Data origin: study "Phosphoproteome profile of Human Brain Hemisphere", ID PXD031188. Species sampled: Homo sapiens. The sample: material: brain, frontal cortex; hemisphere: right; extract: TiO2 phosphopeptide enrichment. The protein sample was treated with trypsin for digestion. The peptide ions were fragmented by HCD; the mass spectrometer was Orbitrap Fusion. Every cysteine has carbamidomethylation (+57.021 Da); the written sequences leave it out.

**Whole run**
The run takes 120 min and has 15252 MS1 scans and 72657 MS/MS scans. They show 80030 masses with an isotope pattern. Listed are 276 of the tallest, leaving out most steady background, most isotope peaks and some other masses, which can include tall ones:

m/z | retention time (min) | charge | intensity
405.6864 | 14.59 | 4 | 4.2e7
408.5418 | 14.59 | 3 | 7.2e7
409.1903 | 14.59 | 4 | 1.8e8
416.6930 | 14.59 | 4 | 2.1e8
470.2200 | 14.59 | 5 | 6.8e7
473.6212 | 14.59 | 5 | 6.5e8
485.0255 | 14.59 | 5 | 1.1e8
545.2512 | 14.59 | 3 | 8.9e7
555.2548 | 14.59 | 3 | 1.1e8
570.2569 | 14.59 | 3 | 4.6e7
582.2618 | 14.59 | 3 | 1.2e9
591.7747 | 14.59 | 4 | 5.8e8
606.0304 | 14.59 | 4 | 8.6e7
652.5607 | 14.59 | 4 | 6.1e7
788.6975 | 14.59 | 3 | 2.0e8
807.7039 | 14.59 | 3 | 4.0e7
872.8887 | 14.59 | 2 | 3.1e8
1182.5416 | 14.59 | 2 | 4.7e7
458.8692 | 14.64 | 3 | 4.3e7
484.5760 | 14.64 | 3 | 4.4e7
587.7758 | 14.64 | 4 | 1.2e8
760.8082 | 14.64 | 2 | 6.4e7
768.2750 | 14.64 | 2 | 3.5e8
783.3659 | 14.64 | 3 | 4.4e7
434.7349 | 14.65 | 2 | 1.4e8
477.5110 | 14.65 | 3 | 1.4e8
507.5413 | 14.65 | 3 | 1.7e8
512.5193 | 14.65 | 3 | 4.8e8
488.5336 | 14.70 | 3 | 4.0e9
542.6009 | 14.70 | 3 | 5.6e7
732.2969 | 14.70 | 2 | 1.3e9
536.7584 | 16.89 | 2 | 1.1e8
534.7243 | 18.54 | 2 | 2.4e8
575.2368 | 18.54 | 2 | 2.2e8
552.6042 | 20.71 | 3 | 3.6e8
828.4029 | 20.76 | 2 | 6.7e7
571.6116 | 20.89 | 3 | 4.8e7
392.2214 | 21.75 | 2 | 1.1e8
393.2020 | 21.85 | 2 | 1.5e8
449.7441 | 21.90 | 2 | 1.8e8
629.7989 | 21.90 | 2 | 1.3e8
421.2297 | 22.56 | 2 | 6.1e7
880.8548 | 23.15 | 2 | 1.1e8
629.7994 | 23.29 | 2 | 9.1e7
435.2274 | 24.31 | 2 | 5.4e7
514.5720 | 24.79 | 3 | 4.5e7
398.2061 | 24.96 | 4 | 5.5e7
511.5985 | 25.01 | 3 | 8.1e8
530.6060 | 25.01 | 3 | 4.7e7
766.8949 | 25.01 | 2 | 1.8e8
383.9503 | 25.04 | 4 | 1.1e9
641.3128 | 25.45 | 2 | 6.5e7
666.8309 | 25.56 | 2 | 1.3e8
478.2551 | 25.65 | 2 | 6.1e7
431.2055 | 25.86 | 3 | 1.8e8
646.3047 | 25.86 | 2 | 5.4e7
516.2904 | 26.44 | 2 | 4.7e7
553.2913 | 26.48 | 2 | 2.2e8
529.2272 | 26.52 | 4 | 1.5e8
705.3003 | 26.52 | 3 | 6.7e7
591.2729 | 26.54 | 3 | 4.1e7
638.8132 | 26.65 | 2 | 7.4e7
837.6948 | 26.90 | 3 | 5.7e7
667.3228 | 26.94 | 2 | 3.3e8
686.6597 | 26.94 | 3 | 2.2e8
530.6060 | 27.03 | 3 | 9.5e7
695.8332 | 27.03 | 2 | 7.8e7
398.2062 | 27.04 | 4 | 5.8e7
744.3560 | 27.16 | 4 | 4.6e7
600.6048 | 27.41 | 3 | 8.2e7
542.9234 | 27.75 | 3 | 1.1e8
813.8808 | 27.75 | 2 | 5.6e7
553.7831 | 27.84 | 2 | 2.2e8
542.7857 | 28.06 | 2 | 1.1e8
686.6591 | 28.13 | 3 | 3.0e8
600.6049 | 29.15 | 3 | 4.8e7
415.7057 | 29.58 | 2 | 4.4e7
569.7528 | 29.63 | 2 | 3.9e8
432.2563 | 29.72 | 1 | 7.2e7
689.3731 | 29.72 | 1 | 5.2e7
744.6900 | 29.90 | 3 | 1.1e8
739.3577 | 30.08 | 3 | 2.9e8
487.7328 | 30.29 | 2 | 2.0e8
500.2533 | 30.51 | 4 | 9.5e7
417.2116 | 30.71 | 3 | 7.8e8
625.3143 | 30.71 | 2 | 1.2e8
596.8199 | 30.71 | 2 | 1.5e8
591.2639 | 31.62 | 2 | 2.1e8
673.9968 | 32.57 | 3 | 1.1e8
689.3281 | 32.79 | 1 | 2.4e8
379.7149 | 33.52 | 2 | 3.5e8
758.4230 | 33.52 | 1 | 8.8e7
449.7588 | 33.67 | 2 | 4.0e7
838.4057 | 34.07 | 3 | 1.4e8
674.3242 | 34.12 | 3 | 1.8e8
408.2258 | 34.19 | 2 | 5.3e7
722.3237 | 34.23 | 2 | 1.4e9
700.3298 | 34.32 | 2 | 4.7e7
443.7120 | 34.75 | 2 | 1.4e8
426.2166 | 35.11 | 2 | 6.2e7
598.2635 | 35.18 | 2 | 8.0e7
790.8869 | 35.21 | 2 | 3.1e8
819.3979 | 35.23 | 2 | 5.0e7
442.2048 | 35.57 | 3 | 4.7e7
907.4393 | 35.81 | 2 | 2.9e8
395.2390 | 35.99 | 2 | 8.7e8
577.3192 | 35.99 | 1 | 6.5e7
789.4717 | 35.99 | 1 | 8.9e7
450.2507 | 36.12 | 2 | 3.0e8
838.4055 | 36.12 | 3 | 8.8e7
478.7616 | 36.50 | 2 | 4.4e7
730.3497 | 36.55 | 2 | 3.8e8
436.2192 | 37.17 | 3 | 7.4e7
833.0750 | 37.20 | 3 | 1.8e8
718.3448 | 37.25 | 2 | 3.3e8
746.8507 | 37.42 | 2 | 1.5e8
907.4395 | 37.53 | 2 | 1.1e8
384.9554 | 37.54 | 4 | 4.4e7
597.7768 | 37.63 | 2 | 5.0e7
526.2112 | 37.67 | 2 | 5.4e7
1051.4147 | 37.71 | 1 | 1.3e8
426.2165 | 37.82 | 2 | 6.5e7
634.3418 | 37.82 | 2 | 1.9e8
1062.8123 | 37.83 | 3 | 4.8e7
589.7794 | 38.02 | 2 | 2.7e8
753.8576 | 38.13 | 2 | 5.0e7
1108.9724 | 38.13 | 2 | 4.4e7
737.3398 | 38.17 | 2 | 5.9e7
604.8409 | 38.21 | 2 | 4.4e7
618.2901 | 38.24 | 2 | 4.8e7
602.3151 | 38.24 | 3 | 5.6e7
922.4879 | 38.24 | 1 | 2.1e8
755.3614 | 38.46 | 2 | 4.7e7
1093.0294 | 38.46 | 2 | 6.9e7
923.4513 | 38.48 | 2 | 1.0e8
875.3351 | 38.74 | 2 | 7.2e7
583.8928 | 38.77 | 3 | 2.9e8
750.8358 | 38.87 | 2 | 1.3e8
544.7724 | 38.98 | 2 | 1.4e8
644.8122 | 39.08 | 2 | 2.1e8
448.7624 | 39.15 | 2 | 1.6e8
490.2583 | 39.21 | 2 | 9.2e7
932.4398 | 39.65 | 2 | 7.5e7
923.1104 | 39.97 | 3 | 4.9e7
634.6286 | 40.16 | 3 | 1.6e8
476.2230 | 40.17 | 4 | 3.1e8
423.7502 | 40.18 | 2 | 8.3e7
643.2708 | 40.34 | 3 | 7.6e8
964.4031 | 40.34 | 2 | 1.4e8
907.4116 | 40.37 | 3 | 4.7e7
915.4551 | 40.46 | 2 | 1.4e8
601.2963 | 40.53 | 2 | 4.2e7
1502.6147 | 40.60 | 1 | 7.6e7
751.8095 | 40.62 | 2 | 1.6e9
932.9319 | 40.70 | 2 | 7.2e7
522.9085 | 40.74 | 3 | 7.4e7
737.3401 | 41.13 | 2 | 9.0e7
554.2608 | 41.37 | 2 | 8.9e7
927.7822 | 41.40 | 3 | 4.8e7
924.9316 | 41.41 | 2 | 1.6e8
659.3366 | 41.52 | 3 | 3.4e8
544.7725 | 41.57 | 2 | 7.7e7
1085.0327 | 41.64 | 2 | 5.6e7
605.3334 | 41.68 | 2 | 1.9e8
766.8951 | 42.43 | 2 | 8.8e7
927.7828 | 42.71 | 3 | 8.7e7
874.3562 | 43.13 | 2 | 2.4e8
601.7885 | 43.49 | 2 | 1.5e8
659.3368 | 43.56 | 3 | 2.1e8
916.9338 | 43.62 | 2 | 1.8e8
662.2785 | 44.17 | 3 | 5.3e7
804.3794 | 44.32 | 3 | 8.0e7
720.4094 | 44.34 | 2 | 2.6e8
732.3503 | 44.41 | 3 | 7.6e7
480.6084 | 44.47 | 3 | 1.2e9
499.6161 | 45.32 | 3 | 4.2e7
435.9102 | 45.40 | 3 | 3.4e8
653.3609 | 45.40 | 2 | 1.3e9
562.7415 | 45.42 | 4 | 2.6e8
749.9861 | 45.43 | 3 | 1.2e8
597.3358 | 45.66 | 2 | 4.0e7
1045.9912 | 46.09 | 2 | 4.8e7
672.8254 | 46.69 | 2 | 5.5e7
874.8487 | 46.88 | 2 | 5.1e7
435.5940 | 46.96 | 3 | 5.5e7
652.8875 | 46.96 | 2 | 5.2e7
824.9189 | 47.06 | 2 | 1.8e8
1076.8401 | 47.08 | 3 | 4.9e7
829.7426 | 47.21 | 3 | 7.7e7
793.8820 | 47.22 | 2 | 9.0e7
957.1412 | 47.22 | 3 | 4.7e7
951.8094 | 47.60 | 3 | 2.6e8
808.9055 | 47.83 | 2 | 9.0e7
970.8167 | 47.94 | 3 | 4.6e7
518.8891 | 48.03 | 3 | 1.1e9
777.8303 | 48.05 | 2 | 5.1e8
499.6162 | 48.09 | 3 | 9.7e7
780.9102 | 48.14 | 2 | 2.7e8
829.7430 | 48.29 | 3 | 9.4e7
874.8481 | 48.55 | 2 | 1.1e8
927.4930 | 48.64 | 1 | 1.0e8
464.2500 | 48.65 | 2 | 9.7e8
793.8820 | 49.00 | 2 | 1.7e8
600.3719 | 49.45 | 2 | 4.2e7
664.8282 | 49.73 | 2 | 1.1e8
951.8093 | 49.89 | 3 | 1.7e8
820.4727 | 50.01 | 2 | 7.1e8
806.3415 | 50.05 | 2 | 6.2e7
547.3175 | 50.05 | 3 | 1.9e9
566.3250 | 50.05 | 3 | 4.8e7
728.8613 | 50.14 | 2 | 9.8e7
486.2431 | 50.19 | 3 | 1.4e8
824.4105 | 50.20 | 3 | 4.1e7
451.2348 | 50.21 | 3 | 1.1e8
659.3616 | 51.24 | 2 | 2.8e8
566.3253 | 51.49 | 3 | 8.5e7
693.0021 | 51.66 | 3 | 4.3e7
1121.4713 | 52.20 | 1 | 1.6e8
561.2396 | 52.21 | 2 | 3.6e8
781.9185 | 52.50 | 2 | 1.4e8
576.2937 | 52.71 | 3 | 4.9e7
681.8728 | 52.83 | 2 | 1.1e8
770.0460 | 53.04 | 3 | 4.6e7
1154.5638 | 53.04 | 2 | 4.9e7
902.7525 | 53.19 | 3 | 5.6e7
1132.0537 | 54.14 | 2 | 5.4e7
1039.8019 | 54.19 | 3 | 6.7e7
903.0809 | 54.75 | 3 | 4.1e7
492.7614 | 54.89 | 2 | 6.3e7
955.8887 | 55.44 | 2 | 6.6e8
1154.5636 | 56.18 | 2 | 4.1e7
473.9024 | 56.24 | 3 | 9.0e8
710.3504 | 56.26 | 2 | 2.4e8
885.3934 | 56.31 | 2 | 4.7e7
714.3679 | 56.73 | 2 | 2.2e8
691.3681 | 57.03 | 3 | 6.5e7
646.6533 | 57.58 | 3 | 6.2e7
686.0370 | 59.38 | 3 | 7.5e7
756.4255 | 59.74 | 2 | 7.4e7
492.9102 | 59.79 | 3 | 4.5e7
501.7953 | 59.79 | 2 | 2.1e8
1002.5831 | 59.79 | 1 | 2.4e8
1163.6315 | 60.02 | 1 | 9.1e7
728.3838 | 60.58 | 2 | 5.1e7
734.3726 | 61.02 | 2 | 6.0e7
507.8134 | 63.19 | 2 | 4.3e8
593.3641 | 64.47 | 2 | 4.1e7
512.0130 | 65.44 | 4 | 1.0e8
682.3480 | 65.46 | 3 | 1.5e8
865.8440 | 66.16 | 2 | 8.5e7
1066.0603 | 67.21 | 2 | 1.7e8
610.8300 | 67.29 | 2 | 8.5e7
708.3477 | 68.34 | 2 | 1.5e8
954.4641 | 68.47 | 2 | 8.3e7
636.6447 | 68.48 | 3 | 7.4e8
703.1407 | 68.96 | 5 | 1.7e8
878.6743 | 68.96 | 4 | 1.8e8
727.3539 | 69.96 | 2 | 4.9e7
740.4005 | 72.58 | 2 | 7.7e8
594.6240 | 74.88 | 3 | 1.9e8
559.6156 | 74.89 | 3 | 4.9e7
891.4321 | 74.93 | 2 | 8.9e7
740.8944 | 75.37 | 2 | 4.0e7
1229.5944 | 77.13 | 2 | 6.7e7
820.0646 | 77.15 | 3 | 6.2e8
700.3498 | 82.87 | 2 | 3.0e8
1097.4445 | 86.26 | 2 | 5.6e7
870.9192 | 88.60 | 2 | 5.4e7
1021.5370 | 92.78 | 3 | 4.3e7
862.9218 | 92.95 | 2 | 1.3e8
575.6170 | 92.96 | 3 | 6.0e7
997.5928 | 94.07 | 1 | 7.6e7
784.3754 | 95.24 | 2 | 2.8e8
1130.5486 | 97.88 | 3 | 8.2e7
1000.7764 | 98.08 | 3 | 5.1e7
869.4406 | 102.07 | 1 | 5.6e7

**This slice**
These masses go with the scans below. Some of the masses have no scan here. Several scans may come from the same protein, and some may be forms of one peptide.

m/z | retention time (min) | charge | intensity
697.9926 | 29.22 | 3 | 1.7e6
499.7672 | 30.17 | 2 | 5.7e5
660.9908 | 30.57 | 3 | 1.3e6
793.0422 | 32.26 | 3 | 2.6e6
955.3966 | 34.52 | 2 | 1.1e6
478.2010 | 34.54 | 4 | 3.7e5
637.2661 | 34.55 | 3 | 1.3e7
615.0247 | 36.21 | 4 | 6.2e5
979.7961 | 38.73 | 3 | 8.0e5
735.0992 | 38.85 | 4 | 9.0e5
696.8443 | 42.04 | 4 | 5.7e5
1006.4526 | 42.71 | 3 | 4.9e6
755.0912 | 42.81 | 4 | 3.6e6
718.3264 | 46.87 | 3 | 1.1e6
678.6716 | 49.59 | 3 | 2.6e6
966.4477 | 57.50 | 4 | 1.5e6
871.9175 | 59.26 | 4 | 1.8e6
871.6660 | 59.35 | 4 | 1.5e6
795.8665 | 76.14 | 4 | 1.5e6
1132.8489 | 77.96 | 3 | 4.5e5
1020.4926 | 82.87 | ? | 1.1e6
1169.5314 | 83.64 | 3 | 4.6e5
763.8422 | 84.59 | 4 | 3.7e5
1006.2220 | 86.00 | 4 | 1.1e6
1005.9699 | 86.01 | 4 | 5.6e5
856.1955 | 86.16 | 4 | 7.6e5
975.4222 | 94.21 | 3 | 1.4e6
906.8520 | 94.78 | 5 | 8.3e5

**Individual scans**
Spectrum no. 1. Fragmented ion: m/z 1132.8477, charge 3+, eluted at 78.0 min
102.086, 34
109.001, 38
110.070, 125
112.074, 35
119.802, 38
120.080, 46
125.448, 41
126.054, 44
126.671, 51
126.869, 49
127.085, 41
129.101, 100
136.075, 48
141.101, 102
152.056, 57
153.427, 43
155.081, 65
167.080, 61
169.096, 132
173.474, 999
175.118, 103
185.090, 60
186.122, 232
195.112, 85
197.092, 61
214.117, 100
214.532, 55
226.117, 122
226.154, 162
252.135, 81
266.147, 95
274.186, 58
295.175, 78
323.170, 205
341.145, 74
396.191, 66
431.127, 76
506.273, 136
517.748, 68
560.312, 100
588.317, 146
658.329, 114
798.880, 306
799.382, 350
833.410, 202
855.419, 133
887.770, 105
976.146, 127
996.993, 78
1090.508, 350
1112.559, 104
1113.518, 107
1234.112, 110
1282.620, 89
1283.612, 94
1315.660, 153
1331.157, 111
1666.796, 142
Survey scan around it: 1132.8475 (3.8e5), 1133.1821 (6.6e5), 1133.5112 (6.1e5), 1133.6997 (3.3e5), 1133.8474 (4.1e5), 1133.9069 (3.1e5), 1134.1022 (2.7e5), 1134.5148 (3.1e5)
Peptide: NVGNNSFNDIMEANLPS[+79.9663]PSPKPTPSSDMTVR
Certainty: low
Other candidates: NVGNNSFNDIMEANLPSPS[+79.9663]PKPTPSSDMTVR - low
Marked peaks under the best match: 175.118 = y1, 274.186 = y2, 506.273 = y4, 1090.508 = y10, 1315.660 = y12, 658.329 = y12++, 214.117 = b2, 833.410 = y16-H3PO4++, 1283.612 = y24-H3PO4++, 197.092 = b2-NH3, 186.122 = a2, 120.080 = Imm-F

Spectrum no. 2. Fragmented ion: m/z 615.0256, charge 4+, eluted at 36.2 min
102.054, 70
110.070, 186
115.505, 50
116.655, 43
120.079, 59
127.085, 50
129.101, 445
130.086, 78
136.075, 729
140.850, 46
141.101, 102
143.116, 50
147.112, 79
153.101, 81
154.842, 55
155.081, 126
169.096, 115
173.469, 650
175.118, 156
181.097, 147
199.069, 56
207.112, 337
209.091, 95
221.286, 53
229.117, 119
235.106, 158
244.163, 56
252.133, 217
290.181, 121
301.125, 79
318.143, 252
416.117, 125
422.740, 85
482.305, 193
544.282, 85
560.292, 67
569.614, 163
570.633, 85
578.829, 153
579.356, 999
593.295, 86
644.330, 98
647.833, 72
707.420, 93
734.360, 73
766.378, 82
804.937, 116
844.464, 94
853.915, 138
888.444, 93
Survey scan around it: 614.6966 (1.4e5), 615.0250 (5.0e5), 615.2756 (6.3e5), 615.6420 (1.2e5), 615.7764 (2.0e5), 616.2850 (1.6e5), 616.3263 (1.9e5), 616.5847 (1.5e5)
Peptide: YAT[+79.9663]PAPSAKS[+79.9663]S[+79.9663]PSKHQPPPIR
Certainty: low
Other candidates: YAT[+79.9663]PAPS[+79.9663]AKSS[+79.9663]PSKHQPPPIR - very low; YAT[+79.9663]PAPS[+79.9663]AKS[+79.9663]SPSKHQPPPIR - very low
Marked peaks under the best match: 175.118 = y1, 482.305 = y4, 579.356 = y5, 290.181 = y5++, 707.420 = y6, 844.464 = y7, 422.740 = y7++, 578.829 = y10++, 235.106 = b2, 416.117 = b3, 888.444 = y16-H3PO4++, 318.143 = b3-H3PO4, 207.112 = a2, 141.101 = PA-CO internal, 169.096 = PA internal, 110.070 = Imm-H, 136.075 = Imm-Y

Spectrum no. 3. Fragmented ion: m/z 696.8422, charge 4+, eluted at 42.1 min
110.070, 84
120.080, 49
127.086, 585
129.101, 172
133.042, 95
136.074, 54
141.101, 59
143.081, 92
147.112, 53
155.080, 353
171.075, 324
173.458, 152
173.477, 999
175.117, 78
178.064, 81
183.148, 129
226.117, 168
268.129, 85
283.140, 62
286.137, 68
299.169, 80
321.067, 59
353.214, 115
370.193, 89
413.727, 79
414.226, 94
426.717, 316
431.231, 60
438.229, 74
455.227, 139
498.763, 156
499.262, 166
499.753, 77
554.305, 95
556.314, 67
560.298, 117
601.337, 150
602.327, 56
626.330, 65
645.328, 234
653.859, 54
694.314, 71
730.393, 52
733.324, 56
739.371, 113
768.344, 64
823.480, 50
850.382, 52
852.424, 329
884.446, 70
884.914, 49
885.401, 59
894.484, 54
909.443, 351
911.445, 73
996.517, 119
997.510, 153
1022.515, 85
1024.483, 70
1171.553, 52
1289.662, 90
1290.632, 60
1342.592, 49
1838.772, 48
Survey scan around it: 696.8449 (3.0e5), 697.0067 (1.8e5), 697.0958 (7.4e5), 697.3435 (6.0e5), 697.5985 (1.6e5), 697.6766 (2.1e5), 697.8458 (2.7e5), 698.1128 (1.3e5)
Peptide: LFEYGGFPPESNYLFLGDYVDRGK picked at isotope +1
Certainty: medium
Other candidates: none close
Marked peaks: 147.112 = y1, 852.424 = y7, 426.717 = y7++, 909.443 = y8, 455.227 = y8++, 1022.515 = y9, 911.445 = b8, 1290.632 = b22++, 129.101 = y1-H2O, 556.314 = y5-H2O, 120.080 = Imm-F, 136.074 = Imm-Y

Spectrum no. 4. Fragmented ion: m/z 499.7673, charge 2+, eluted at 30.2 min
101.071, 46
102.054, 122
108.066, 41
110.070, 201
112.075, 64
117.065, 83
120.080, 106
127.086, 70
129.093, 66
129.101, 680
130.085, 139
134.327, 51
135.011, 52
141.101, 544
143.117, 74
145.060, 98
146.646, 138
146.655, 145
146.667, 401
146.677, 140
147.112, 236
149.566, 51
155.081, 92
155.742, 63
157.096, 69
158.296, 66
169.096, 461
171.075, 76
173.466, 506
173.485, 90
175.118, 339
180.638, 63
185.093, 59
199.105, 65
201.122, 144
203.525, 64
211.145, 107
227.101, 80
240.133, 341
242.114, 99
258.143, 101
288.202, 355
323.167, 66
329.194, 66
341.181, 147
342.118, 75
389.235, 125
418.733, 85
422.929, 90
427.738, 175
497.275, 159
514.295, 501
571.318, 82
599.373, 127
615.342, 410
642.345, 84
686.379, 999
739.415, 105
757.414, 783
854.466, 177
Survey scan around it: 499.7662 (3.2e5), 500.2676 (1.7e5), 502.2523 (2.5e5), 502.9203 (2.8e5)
Peptide: GSPAATPEIR
Certainty: high
Other candidates: none close
Marked peaks: 175.118 = y1, 288.202 = y2, 514.295 = y4, 615.342 = y5, 686.379 = y6, 757.414 = y7, 854.466 = y8, 427.738 = y8++, 145.060 = b2, 242.114 = b3, 418.733 = y8-H2O++, 117.065 = a2, 240.133 = PAA internal, 341.181 = PAAT internal, 102.054 = Imm-E

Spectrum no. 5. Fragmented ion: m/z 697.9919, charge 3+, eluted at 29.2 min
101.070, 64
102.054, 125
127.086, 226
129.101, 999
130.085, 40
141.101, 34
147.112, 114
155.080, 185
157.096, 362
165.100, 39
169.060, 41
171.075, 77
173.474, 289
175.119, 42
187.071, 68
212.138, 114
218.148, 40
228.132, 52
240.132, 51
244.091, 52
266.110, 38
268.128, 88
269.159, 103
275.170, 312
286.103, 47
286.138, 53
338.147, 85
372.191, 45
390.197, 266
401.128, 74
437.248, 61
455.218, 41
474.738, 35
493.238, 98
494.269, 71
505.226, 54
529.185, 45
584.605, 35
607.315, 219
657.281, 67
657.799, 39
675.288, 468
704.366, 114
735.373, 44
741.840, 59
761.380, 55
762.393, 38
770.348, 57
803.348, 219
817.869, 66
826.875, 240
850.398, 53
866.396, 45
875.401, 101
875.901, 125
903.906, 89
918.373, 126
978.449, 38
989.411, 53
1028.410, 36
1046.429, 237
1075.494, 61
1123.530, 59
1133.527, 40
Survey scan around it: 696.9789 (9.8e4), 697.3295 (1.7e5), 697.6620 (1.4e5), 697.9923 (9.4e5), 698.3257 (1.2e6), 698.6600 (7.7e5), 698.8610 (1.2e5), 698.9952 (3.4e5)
Peptide: no peptide assigned

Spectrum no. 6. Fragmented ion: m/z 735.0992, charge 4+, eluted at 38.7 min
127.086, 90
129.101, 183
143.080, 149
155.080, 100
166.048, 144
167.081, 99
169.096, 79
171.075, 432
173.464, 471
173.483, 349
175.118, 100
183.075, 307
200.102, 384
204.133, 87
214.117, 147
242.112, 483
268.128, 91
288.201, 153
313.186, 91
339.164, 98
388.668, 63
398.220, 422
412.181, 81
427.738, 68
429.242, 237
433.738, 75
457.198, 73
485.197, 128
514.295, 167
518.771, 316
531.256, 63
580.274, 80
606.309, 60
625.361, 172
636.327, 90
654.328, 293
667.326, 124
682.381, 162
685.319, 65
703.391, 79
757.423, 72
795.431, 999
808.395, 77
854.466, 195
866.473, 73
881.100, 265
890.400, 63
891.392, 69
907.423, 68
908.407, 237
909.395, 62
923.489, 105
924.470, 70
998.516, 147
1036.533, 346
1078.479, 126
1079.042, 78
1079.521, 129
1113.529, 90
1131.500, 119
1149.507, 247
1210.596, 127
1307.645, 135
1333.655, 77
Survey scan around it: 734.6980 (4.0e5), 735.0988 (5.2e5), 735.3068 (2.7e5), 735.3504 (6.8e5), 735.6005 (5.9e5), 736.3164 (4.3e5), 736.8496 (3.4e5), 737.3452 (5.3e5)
Peptide: AQPSDNAPAKGNKS[+79.9663]PSPPDGSPAATPEIR
Certainty: low
Other candidates: AQPSDNAPAKGNKSPS[+79.9663]PPDGSPAATPEIR - very low; AQPS[+79.9663]DNAPAKGNKSPSPPDGSPAATPEIR - very low
Marked peaks under the best match: 175.118 = y1, 288.201 = y2, 514.295 = y4, 757.423 = y7, 854.466 = y8, 427.738 = y8++, 998.516 = y10, 1210.596 = y12, 1307.645 = y13, 654.328 = y13++, 685.319 = y27++++, 200.102 = b2, 923.489 = y9-H2O, 924.470 = y9-NH3, 183.075 = b2-NH3, 242.112 = GSP internal, 485.197 = PSDNA internal

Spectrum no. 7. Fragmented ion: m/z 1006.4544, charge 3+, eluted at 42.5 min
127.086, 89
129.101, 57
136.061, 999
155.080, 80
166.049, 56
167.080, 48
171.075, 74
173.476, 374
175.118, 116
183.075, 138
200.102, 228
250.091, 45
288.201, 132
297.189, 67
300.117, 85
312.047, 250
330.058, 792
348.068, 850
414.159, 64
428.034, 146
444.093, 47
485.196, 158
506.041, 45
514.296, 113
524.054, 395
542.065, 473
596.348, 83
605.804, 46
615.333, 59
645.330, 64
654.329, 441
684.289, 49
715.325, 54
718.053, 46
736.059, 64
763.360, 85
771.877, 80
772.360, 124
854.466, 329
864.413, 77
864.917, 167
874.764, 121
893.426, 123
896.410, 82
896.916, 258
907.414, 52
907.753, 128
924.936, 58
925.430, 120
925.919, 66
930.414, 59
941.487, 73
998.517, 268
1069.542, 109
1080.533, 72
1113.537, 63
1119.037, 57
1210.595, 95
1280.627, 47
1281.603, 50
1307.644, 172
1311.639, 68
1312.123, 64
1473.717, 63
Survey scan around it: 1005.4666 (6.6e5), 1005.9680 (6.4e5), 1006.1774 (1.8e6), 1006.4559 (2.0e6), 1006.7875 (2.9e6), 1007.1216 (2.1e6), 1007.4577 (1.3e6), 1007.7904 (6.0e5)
Relative to scan 4, the neutral mass is about 2018.82 Da heavier. Recurring here: scan 4's y1, y2, y4, y5 and y8.
Peptide: AQPSDNAPAKGNKS[+79.9663]PS[+79.9663]PPDGSPAATPEIR
Certainty: high
Other candidates: none close
Marked peaks: 175.118 = y1, 288.201 = y2, 514.296 = y4, 615.333 = y5, 854.466 = y8, 941.487 = y9, 998.517 = y10, 1113.537 = y11, 1210.595 = y12, 605.804 = y12++, 1307.644 = y13, 654.329 = y13++, 200.102 = b2, 684.289 = b7, 645.330 = y13-H2O++, 1473.717 = y15-H3PO4, 183.075 = b2-NH3, 297.189 = PAK internal, 300.117 = PSD internal, 414.159 = PSDN internal, 485.196 = PSDNA internal, 596.348 = PAKGNK internal

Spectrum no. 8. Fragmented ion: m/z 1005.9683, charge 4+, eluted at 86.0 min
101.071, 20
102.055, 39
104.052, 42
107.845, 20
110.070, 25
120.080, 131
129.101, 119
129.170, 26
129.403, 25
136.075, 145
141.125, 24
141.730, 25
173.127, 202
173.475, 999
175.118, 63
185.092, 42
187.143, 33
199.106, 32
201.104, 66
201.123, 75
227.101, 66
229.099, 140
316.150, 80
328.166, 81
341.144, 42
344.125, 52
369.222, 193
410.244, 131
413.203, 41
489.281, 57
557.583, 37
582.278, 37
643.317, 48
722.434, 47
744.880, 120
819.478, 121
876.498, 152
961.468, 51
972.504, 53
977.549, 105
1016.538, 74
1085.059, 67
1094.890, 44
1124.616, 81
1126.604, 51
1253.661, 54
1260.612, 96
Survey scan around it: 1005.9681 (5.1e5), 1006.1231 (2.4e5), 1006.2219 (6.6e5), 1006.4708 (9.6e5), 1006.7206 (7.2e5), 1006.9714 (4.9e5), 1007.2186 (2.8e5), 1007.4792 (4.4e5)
Peptide: SLDPMVYMNDKS[+79.9663]PLT[+79.9663]PEKEVGYLEFTGPPQKPPR
Certainty: medium
Other candidates: SLDPMVY[+79.9663]MNDKS[+79.9663]PLTPEKEVGYLEFTGPPQKPPR - very low; SLDPMVY[+79.9663]MNDKSPLT[+79.9663]PEKEVGYLEFTGPPQKPPR - very low
Marked peaks under the best match: 175.118 = y1, 369.222 = y3, 722.434 = y6, 819.478 = y7, 410.244 = y7++, 876.498 = y8, 977.549 = y9, 489.281 = y9++, 1124.616 = y10, 1253.661 = y11, 1085.059 = y19++, 201.123 = b2, 316.150 = b3, 413.203 = b4, 643.317 = b6, 1126.604 = y20-H3PO4++, 173.127 = a2, 199.106 = PE-CO internal, 201.104 = PM-CO internal, 227.101 = PE internal, 229.099 = PM internal, 328.166 = PMV internal, 344.125 = DPM internal, 101.071 = Imm-Q, 102.055 = Imm-E, 104.052 = Imm-M, 120.080 = Imm-F, 136.075 = Imm-Y

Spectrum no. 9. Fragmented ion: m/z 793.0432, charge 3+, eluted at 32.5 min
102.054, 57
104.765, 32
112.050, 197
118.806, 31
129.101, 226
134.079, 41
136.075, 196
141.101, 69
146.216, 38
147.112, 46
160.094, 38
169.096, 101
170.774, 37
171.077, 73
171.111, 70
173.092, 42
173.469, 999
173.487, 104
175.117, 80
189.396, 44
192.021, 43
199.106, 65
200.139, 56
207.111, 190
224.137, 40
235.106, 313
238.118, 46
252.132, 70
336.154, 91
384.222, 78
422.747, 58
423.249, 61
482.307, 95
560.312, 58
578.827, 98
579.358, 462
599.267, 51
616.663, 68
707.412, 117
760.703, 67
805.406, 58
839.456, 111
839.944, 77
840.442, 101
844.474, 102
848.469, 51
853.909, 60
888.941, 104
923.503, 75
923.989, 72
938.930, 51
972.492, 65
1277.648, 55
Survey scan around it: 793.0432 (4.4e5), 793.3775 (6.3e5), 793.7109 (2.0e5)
Peptide: YATPAPS[+79.9663]AKSS[+79.9663]PSKHQPPPIR
Certainty: low
Other candidates: YATPAPS[+79.9663]AKS[+79.9663]SPSKHQPPPIR - very low; YATPAPSAKS[+79.9663]S[+79.9663]PSKHQPPPIR - very low
Marked peaks under the best match: 175.117 = y1, 482.307 = y4, 579.358 = y5, 707.412 = y6, 844.474 = y7, 422.747 = y7++, 578.827 = y10++, 805.406 = y14++, 235.106 = b2, 336.154 = b3, 972.492 = y18-H3PO4++, 207.111 = a2, 136.075 = Imm-Y, 423.249 = y7++ isotope

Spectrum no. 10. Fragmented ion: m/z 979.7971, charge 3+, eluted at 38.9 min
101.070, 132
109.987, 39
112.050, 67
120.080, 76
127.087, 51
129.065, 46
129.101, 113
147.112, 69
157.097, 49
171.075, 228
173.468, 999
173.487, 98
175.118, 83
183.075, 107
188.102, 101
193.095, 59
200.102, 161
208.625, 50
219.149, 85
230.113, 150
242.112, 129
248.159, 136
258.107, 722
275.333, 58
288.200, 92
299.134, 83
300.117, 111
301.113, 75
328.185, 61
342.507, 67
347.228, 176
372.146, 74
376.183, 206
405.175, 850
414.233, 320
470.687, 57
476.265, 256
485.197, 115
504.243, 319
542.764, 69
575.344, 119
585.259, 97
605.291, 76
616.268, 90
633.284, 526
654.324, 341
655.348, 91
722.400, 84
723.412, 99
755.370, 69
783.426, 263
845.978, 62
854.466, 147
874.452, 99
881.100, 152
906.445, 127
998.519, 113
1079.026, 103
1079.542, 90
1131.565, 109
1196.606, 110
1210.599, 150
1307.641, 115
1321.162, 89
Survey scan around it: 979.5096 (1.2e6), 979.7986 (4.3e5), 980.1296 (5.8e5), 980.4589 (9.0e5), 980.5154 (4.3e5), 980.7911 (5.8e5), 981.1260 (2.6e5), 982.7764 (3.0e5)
Peptide: AQPSDNAPAKGNKS[+79.9663]PSPPDGSPAATPEIR
Certainty: low
Other candidates: AQPSDNAPAKGNKSPS[+79.9663]PPDGSPAATPEIR - low
Marked peaks under the best match: 175.118 = y1, 288.200 = y2, 854.466 = y8, 998.519 = y10, 1210.599 = y12, 1307.641 = y13, 654.324 = y13++, 1079.026 = y21++, 200.102 = b2, 183.075 = b2-NH3, 101.070 = Imm-Q

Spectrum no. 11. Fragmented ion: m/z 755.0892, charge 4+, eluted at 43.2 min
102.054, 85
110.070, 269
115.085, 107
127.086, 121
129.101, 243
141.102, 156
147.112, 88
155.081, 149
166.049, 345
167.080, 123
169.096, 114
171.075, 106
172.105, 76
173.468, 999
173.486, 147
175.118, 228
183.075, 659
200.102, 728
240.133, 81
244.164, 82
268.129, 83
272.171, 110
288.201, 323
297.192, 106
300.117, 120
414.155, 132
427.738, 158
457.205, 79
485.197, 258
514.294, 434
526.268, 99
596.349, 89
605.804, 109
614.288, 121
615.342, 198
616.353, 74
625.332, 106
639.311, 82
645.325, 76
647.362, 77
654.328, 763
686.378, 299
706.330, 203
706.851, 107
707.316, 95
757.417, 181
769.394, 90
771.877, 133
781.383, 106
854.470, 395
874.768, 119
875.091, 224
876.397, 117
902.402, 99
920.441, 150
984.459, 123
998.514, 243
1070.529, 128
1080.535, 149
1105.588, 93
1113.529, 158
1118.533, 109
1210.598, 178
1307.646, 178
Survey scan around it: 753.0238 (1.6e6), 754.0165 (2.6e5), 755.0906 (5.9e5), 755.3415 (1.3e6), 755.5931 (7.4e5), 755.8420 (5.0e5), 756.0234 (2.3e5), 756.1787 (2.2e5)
Same neutral mass as scan 7, at another charge. Recurring here: scan 7's y4, y5, y8, y10, y12, y12++, y13 and y13++.
Peptide: AQPSDNAPAKGNKS[+79.9663]PS[+79.9663]PPDGSPAATPEIR
Certainty: medium
Other candidates: none close
Marked peaks: 175.118 = y1, 288.201 = y2, 514.294 = y4, 615.342 = y5, 686.378 = y6, 757.417 = y7, 854.470 = y8, 427.738 = y8++, 998.514 = y10, 1210.598 = y12, 605.804 = y12++, 1307.646 = y13, 654.328 = y13++, 200.102 = b2, 645.325 = y13-H2O++, 1118.533 = y22-H3PO4++, 183.075 = b2-NH3, 172.105 = a2, 141.102 = AP-CO internal, 169.096 = AP internal, 240.133 = APA internal, 297.192 = PAK internal, 300.117 = PSD internal, 485.197 = PSDNA internal, 596.349 = PAKGNK internal, 102.054 = Imm-E

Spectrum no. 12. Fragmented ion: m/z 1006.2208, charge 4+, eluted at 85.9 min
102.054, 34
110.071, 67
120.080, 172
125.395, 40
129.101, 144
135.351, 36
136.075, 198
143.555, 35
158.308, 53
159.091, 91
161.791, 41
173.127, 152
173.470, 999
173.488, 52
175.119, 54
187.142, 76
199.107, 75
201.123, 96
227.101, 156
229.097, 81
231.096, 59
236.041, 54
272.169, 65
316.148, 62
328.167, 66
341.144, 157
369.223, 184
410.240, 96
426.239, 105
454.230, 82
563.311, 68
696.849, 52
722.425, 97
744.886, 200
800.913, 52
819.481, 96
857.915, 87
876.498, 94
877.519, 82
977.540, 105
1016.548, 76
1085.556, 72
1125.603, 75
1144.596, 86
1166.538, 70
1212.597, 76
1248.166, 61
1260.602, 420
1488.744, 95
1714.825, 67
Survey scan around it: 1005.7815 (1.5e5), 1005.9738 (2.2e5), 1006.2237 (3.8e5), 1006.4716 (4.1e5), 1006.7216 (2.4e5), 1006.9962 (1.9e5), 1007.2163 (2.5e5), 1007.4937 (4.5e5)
Peptide: SLDPMVYMNDKS[+79.9663]PLT[+79.9663]PEKEVGYLEFTGPPQKPPR picked at isotope +1
Certainty: low
Other candidates: SLDPMVYMNDKS[+79.9663]PLTPEKEVGY[+79.9663]LEFTGPPQKPPR picked at isotope +1 - very low; SLDPMVY[+79.9663]MNDKS[+79.9663]PLTPEKEVGYLEFTGPPQKPPR picked at isotope +1 - very low
Marked peaks under the best match: 175.119 = y1, 272.169 = y2, 369.223 = y3, 722.425 = y6, 819.481 = y7, 410.240 = y7++, 876.498 = y8, 977.540 = y9, 201.123 = b2, 316.148 = b3, 173.127 = a2, 328.167 = PMV internal, 102.054 = Imm-E, 120.080 = Imm-F, 136.075 = Imm-Y

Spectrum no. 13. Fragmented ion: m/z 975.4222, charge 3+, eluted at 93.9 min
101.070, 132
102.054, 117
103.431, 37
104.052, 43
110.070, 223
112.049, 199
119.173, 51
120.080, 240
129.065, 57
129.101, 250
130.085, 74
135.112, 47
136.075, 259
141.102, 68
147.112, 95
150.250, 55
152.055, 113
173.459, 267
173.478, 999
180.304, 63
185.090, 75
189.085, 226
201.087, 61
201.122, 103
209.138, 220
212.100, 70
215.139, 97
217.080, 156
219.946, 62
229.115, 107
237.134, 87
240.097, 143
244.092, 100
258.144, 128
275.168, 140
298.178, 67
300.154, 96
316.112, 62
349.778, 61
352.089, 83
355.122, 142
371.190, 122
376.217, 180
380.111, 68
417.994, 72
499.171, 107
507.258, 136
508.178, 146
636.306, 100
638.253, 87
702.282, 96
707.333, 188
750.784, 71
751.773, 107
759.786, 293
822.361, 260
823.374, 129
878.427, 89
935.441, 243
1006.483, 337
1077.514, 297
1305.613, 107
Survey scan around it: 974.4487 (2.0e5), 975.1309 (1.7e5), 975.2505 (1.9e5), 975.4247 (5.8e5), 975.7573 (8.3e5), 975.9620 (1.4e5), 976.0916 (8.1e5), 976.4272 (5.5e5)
Peptide: SEPSS[+79.9663]PDHGSSTIEQDLAALDAEMTQK
Certainty: low
Other candidates: SEPSSPDHGS[+79.9663]STIEQDLAALDAEMTQK - very low; SEPS[+79.9663]SPDHGSSTIEQDLAALDAEMTQK - very low; SEPSSPDHGSS[+79.9663]TIEQDLAALDAEMTQK - very low
Marked peaks under the best match: 147.112 = y1, 275.168 = y2, 376.217 = y3, 507.258 = y4, 636.306 = y5, 707.333 = y6, 822.361 = y7, 935.441 = y8, 1006.483 = y9, 1077.514 = y10, 1305.613 = y12, 217.080 = b2, 129.101 = y1-H2O, 130.085 = y1-NH3, 258.144 = y2-NH3, 189.085 = a2, 300.154 = DLA internal, 316.112 = DAE internal, 352.089 = PSS[+79.9663] internal, 371.190 = IEQ internal, 101.070 = Imm-Q, 102.054 = Imm-E, 104.052 = Imm-M, 110.070 = Imm-H

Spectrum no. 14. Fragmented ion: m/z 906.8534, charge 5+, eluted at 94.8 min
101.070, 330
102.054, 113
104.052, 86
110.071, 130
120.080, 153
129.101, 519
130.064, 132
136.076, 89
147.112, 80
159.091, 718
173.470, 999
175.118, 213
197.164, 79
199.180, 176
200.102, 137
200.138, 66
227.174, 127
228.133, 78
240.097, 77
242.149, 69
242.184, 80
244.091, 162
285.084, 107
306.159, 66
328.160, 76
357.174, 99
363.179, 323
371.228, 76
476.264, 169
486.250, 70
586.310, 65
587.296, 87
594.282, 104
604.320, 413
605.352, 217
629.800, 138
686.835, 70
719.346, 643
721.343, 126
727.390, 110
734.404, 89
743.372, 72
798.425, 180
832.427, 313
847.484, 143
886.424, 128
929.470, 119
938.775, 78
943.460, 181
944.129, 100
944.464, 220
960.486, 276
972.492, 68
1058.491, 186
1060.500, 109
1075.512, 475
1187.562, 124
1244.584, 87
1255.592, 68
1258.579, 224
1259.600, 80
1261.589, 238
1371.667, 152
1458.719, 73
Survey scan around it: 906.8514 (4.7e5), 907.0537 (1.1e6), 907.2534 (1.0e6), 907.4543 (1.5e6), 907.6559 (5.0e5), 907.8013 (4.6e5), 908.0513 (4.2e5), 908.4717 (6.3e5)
Peptide: KIEDLGAAMEEALILDNKYTEHSTVGLAQQWDQLDQLGMR
Certainty: fairly high
Other candidates: none close
Marked peaks: 175.118 = y1, 306.159 = y2, 363.179 = y3, 476.264 = y4, 604.320 = y5, 719.346 = y6, 832.427 = y7, 960.486 = y8, 1075.512 = y9, 1261.589 = y10, 242.184 = b2, 371.228 = b3, 486.250 = b4, 727.390 = b7, 798.425 = b8, 929.470 = b9, 1187.562 = b11, 594.282 = b11++, 1258.579 = b12, 629.800 = b12++, 1371.667 = b13, 587.296 = y5-NH3, 943.460 = y8-NH3, 1058.491 = y9-NH3, 1244.584 = y10-NH3, 199.180 = LI-CO internal, 200.102 = AQ internal, 227.174 = LI internal, 242.149 = QL internal, 244.091 = DQ internal, 328.160 = AQQ internal, 357.174 = DQL internal, 101.070 = Imm-Q, 102.054 = Imm-E, 104.052 = Imm-M, 110.071 = Imm-H, 136.076 = Imm-Y, 159.091 = Imm-W

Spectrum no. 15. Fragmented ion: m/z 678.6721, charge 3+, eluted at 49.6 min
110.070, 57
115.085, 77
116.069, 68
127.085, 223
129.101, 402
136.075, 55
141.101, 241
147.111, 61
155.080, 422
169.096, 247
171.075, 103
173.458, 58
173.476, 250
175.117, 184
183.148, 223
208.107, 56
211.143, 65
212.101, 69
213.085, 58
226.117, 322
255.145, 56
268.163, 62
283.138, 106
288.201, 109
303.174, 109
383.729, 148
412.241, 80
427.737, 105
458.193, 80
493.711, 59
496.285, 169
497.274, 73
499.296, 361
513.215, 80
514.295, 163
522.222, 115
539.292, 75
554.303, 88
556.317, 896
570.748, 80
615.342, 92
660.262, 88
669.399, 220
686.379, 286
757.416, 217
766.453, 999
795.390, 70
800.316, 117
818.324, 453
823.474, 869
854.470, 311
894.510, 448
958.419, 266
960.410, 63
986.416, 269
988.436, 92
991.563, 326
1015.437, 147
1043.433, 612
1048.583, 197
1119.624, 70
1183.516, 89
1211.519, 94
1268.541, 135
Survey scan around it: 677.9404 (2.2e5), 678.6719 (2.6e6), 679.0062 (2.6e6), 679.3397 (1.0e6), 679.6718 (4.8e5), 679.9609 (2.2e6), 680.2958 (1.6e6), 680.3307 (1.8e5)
Peptide: no peptide assigned

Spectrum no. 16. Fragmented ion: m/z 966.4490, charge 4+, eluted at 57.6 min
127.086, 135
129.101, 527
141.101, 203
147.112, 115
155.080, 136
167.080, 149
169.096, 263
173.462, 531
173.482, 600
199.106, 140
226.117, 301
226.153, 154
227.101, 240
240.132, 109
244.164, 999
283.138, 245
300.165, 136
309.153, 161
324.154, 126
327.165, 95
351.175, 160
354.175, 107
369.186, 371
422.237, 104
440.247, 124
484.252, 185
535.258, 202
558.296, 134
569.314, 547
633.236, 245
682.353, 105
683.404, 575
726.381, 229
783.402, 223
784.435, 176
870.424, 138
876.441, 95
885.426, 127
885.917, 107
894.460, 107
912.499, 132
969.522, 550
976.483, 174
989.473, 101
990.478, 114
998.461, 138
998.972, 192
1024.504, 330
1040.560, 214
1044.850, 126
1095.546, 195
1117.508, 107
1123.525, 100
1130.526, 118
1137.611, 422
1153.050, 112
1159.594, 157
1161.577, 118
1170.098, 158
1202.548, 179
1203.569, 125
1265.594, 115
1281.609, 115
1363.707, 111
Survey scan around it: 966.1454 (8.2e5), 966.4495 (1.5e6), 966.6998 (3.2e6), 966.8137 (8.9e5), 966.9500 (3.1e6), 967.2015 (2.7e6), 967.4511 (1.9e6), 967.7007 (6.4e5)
Peptide: GNKSPS[+79.9663]PPDGS[+79.9663]PAATPEIRVN[+0.9840]HEPEPAGGATPGATLPK
Certainty: low
Other candidates: GNKS[+79.9663]PS[+79.9663]PPDGSPAATPEIRVNHEPEPAGGATPGATLPK picked at isotope +1 - very low; GNKS[+79.9663]PSPPDGS[+79.9663]PAATPEIRVNHEPEPAGGATPGATLPK picked at isotope +1 - very low
Marked peaks under the best match: 147.112 = y1, 244.164 = y2, 683.404 = y7, 912.499 = y10, 969.522 = y11, 1040.560 = y12, 1137.611 = y13, 569.314 = y13++, 1363.707 = y15, 682.353 = y15++, 1170.098 = y23++, 300.165 = b3, 484.252 = b5, 129.101 = y1-H2O, 226.153 = y2-H2O, 1161.577 = y23-NH3++, 283.138 = b3-NH3, 369.186 = b4-H2O, 633.236 = b6-H2O, 226.117 = PAG internal, 240.132 = PAA internal, 324.154 = PEP internal, 327.165 = GATP internal, 354.175 = PAGGA internal, 440.247 = PGATL internal

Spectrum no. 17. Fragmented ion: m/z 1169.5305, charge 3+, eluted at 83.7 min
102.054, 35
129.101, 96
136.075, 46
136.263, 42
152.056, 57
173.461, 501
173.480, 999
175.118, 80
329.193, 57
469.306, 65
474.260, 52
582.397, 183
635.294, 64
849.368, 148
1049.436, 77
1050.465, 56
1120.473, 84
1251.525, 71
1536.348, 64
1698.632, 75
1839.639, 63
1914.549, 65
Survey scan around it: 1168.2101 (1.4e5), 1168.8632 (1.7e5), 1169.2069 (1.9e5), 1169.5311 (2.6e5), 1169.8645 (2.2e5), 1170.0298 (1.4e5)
Peptide: KLGGLLPPGGEGGPEATVVS[+79.9663]DEDEAAEMEDEAVR picked at isotope +2
Certainty: low
Other candidates: KLGGLLPPGGEGGPEAT[+79.9663]VVSDEDEAAEMEDEAVR picked at isotope +2 - very low
Marked peaks under the best match: 175.118 = y1, 474.260 = y4, 849.368 = y7, 1049.436 = y9, 1120.473 = y10, 469.306 = b5, 582.397 = b6, 102.054 = Imm-E

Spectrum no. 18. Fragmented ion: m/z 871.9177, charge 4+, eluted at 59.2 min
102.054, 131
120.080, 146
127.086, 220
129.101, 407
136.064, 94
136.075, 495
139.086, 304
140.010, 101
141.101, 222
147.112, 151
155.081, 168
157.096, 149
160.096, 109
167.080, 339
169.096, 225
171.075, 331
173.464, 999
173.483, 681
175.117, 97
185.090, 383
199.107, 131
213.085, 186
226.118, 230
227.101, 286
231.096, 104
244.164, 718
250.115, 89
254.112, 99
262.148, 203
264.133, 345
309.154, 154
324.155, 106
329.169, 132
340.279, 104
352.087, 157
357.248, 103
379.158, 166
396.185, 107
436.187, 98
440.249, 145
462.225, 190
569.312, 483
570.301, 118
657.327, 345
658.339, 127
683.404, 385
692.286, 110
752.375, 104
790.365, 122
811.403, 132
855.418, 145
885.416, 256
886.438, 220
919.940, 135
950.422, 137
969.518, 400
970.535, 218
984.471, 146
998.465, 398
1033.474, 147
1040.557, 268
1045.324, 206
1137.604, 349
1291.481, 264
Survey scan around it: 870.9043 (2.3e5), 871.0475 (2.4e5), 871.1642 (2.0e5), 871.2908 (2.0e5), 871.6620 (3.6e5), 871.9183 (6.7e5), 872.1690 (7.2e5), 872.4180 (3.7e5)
Peptide: SPSPPDGS[+79.9663]PAATPEIRVN[+0.9840]HEPEPAGGATPGATLPK picked at isotope +1
Certainty: very low
Other candidates: SPS[+79.9663]PPDGSPAATPEIRVNHEPEPAGGATPGATLPK picked at isotope +2 - very low; S[+79.9663]PSPPDGSPAATPEIRVNHEPEPAGGATPGATLPK picked at isotope +2 - very low
Marked peaks under the best match: 147.112 = y1, 244.164 = y2, 357.248 = y3, 683.404 = y7, 969.518 = y11, 1040.557 = y12, 1137.604 = y13, 569.312 = y13++, 185.090 = b2, 129.101 = y1-H2O, 167.080 = b2-H2O, 254.112 = b3-H2O, 157.096 = a2, 226.118 = PAG internal, 324.155 = PEP internal, 440.249 = PGATL internal, 102.054 = Imm-E

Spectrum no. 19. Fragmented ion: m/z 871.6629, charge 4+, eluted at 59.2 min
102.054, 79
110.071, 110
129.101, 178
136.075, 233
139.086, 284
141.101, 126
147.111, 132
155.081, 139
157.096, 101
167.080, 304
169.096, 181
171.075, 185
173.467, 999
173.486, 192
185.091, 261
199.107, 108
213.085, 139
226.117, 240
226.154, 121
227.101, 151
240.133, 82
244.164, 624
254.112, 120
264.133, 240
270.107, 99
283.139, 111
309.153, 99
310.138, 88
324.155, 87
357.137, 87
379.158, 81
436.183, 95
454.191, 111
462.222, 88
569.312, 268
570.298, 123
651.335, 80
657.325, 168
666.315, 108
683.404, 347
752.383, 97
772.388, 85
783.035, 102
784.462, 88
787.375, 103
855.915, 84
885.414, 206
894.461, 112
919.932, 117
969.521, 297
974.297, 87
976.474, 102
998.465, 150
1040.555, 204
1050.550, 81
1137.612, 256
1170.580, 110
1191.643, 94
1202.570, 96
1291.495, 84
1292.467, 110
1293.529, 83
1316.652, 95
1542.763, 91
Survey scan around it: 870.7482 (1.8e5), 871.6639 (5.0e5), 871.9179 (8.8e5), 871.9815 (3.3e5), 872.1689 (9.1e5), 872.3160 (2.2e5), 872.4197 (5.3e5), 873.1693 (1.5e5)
Peptide: SPSPPDGS[+79.9663]PAATPEIRVN[+0.9840]HEPEPAGGATPGATLPK
Certainty: low
Other candidates: SPSPPDGS[+79.9663]PAATPEIRVNHEPEPAGGATPGATLPK picked at isotope +1 - very low; SPS[+79.9663]PPDGSPAATPEIRVNHEPEPAGGATPGATLPK picked at isotope +1 - very low; SPSPPDGSPAAT[+79.9663]PEIRVNHEPEPAGGATPGATLPK picked at isotope +1 - very low
Marked peaks under the best match: 147.111 = y1, 244.164 = y2, 683.404 = y7, 784.462 = y8, 969.521 = y11, 1040.555 = y12, 1137.612 = y13, 569.312 = y13++, 185.091 = b2, 129.101 = y1-H2O, 226.154 = y2-H2O, 167.080 = b2-H2O, 254.112 = b3-H2O, 1542.763 = b16-H3PO4, 157.096 = a2, 226.117 = PAG internal, 240.133 = PAA internal, 270.107 = PDG internal, 283.139 = PAGG internal, 310.138 = PPD internal, 324.155 = PEP internal, 102.054 = Imm-E, 110.071 = Imm-H

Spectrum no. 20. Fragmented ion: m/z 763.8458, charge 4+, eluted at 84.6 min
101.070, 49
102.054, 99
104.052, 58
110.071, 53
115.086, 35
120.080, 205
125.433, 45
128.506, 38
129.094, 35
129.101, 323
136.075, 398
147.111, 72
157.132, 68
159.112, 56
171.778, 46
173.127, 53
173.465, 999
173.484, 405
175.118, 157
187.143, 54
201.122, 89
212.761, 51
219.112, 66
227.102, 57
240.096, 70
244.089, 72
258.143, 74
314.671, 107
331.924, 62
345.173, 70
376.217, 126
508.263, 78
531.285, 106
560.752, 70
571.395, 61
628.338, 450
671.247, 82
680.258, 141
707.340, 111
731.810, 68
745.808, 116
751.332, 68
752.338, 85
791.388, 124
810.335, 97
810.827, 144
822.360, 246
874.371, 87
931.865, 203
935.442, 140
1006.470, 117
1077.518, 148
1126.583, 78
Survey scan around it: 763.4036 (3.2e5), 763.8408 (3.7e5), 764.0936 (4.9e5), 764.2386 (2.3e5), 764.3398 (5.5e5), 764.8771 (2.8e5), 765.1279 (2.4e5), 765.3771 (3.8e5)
Peptide: KSEPSS[+79.9663]PDHGSSTIEQDLAALDAEMTQK
Certainty: low
Other candidates: KSEPS[+79.9663]SPDHGSSTIEQDLAALDAEMTQK - very low; KSEPSSPDHGSS[+79.9663]TIEQDLAALDAEMTQK - very low; KSEPSSPDHGS[+79.9663]STIEQDLAALDAEMTQK - very low
Marked peaks under the best match: 147.111 = y1, 376.217 = y3, 707.340 = y6, 822.360 = y7, 935.442 = y8, 1006.470 = y9, 1077.518 = y10, 731.810 = y27++++, 345.173 = b3, 745.808 = b14++, 810.335 = b15++, 874.371 = b16++, 931.865 = b17++, 129.101 = y1-H2O, 258.143 = y2-NH3, 680.258 = b13-H2O++, 101.070 = Imm-Q, 102.054 = Imm-E, 104.052 = Imm-M, 110.071 = Imm-H

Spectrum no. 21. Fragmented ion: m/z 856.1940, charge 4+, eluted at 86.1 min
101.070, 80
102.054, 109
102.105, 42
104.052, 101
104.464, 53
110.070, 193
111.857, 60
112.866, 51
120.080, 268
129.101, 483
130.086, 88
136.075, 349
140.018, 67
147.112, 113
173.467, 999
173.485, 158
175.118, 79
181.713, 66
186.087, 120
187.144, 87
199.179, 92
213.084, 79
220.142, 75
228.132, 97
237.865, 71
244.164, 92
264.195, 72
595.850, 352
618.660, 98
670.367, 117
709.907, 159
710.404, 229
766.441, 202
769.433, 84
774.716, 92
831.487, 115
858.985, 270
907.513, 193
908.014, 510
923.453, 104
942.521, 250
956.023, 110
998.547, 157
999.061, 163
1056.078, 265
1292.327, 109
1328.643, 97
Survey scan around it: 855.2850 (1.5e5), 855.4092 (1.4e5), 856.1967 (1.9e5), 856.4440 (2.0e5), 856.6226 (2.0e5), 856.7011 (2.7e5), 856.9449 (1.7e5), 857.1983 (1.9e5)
Peptide: KIGELEVGQMENIS[+79.9663]PGQIIDEPIRPVNIPR
Certainty: fairly high
Other candidates: none close
Marked peaks: 175.118 = y1, 595.850 = y10++, 709.907 = y12++, 766.441 = y13++, 858.985 = y15++, 907.513 = y16++, 670.367 = b6, 769.433 = b7, 1328.643 = b12, 101.070 = Imm-Q, 102.054 = Imm-E, 104.052 = Imm-M, 710.404 = y12++ isotope

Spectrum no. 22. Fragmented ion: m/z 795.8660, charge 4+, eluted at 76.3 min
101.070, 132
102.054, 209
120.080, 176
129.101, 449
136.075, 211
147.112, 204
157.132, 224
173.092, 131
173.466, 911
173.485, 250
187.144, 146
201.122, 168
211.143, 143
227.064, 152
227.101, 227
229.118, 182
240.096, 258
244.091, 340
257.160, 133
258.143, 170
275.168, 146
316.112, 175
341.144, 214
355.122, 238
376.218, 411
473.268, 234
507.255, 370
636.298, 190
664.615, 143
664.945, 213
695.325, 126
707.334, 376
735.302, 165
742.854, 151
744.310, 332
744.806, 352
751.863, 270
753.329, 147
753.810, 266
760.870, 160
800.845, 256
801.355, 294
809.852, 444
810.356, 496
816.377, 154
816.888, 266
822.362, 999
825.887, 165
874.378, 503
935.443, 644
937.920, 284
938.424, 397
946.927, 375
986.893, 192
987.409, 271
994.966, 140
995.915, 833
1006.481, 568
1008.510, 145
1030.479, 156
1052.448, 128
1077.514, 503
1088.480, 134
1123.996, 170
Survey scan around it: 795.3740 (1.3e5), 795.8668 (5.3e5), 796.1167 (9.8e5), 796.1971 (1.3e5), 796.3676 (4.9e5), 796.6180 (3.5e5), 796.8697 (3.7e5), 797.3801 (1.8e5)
Peptide: KKSEPSS[+79.9663]PDHGSSTIEQDLAALDAEMTQK
Certainty: low
Other candidates: KKSEPS[+79.9663]SPDHGSSTIEQDLAALDAEMTQK - very low; KKSEPSSPDHGS[+79.9663]STIEQDLAALDAEMTQK - very low; KKSEPSSPDHGSS[+79.9663]TIEQDLAALDAEMTQK - very low
Marked peaks under the best match: 147.112 = y1, 275.168 = y2, 376.218 = y3, 507.255 = y4, 636.298 = y5, 707.334 = y6, 822.362 = y7, 935.443 = y8, 1006.481 = y9, 1077.514 = y10, 129.101 = b2++, 473.268 = b4, 809.852 = b15++, 874.378 = b16++, 995.915 = b18++, 1052.448 = b19++, 257.160 = y2-H2O, 258.143 = y2-NH3, 744.310 = b14-H2O++, 744.806 = b14-NH3++, 760.870 = b15-H3PO4++, 800.845 = b15-H2O++, 946.927 = b18-H3PO4++, 987.409 = b18-NH3++, 201.122 = DL-CO internal, 227.101 = EP internal, 229.118 = DL internal, 244.091 = QD internal, 316.112 = DAE internal, 101.070 = Imm-Q, 102.054 = Imm-E, 810.356 = b15++ isotope

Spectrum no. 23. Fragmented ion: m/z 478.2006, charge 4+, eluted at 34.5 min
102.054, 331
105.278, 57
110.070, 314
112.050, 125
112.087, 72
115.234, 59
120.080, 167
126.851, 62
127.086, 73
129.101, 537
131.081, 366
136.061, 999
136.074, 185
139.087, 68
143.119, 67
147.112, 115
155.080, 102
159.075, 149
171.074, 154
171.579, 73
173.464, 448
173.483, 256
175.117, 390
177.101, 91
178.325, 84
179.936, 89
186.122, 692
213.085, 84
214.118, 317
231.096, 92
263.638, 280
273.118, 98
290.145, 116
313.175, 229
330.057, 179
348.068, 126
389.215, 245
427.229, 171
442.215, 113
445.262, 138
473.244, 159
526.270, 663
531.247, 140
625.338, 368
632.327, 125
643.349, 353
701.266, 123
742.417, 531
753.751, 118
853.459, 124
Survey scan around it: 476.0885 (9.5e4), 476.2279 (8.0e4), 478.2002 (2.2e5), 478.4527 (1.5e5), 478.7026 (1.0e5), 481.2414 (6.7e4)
Peptide: SAKDS[+79.9663]DDEEEVVHVDR
Certainty: fairly high
Other candidates: S[+79.9663]AKDSDDEEEVVHVDR - very low
Marked peaks under the best match: 175.117 = y1, 290.145 = y2, 389.215 = y3, 526.270 = y4, 263.638 = y4++, 625.338 = y5, 313.175 = y5++, 853.459 = y7, 427.229 = y7++, 159.075 = b2, 273.118 = y2-NH3, 701.266 = b7-H3PO4, 131.081 = a2, 102.054 = Imm-E, 110.070 = Imm-H, 112.087 = Imm-R-NH3

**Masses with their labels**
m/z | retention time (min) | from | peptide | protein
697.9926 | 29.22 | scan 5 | not assigned | -
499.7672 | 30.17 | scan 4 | GSPAATPEIR | BIN1
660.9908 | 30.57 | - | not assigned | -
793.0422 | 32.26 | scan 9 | YATPAPS[+79.9663]AKSS[+79.9663]PSKHQPPPIR (only a guess) | CRMP1, if the peptide is right
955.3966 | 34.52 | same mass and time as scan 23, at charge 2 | SAKDS[+79.9663]DDEEEVVHVDR (site uncertain) | STX1B
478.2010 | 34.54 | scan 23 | SAKDS[+79.9663]DDEEEVVHVDR (site uncertain) | STX1B
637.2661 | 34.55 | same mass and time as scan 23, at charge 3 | SAKDS[+79.9663]DDEEEVVHVDR (site uncertain) | STX1B
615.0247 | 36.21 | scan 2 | YAT[+79.9663]PAPSAKS[+79.9663]S[+79.9663]PSKHQPPPIR (site uncertain) | CRMP1
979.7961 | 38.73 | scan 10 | AQPSDNAPAKGNKS[+79.9663]PSPPDGSPAATPEIR (site uncertain) | BIN1
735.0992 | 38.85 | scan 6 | AQPSDNAPAKGNKS[+79.9663]PSPPDGSPAATPEIR (site uncertain) | BIN1
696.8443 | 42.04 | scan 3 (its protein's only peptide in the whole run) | LFEYGGFPPESNYLFLGDYVDRGK picked at isotope +1 (uncertain) | PPP1CA (or a close relative), if the peptide is right (rests on one peptide)
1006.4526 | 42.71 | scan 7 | AQPSDNAPAKGNKS[+79.9663]PS[+79.9663]PPDGSPAATPEIR | BIN1
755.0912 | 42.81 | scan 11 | AQPSDNAPAKGNKS[+79.9663]PS[+79.9663]PPDGSPAATPEIR (uncertain) | BIN1, if the peptide is right
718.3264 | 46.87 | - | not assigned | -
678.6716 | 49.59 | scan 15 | not assigned | -
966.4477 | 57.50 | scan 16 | GNKSPS[+79.9663]PPDGS[+79.9663]PAATPEIRVN[+0.9840]HEPEPAGGATPGATLPK (modification uncertain) | BIN1
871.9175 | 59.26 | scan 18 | SPSPPDGS[+79.9663]PAATPEIRVN[+0.9840]HEPEPAGGATPGATLPK picked at isotope +1 (only a guess) | BIN1, if the peptide is right
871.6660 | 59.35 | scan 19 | SPSPPDGS[+79.9663]PAATPEIRVN[+0.9840]HEPEPAGGATPGATLPK (modification uncertain) | BIN1
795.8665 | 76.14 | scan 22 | KKSEPSS[+79.9663]PDHGSSTIEQDLAALDAEMTQK (site uncertain) | PLCB1
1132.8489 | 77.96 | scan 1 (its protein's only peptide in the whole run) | NVGNNSFNDIMEANLPS[+79.9663]PSPKPTPSSDMTVR (site uncertain) | ASAP1 (rests on one peptide)
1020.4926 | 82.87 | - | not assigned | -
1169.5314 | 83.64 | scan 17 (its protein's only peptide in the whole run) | KLGGLLPPGGEGGPEATVVS[+79.9663]DEDEAAEMEDEAVR picked at isotope +2 (only a guess) | PLCD1, if the peptide is right (rests on one peptide)
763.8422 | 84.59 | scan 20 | KSEPSS[+79.9663]PDHGSSTIEQDLAALDAEMTQK (site uncertain) | PLCB1
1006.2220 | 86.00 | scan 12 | SLDPMVYMNDKS[+79.9663]PLT[+79.9663]PEKEVGYLEFTGPPQKPPR picked at isotope +1 (uncertain) | PTK2B, if the peptide is right
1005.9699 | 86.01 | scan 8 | SLDPMVYMNDKS[+79.9663]PLT[+79.9663]PEKEVGYLEFTGPPQKPPR (site uncertain) | PTK2B
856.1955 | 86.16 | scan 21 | KIGELEVGQMENIS[+79.9663]PGQIIDEPIRPVNIPR | MYO5A
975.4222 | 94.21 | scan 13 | SEPSS[+79.9663]PDHGSSTIEQDLAALDAEMTQK (only a guess) | PLCB1, if the peptide is right
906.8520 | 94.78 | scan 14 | KIEDLGAAMEEALILDNKYTEHSTVGLAQQWDQLDQLGMR | SPTAN1

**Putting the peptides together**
- Scans 4, 6, 7, 10, 16 and 19: 4 peptides of Myc box-dependent-interacting protein 1 (BIN1, O00499). These scans cover residues 283-330 of its 593 residues. Scans 11 and 18 may belong here too.
- Scans 20 and 22: 2 peptides of 1-phosphatidylinositol 4,5-bisphosphate phosphodiesterase beta-1 (PLCB1, Q9NQ66). These scans cover residues 976-1004 of its 1216 residues. Scan 13 may belong here too.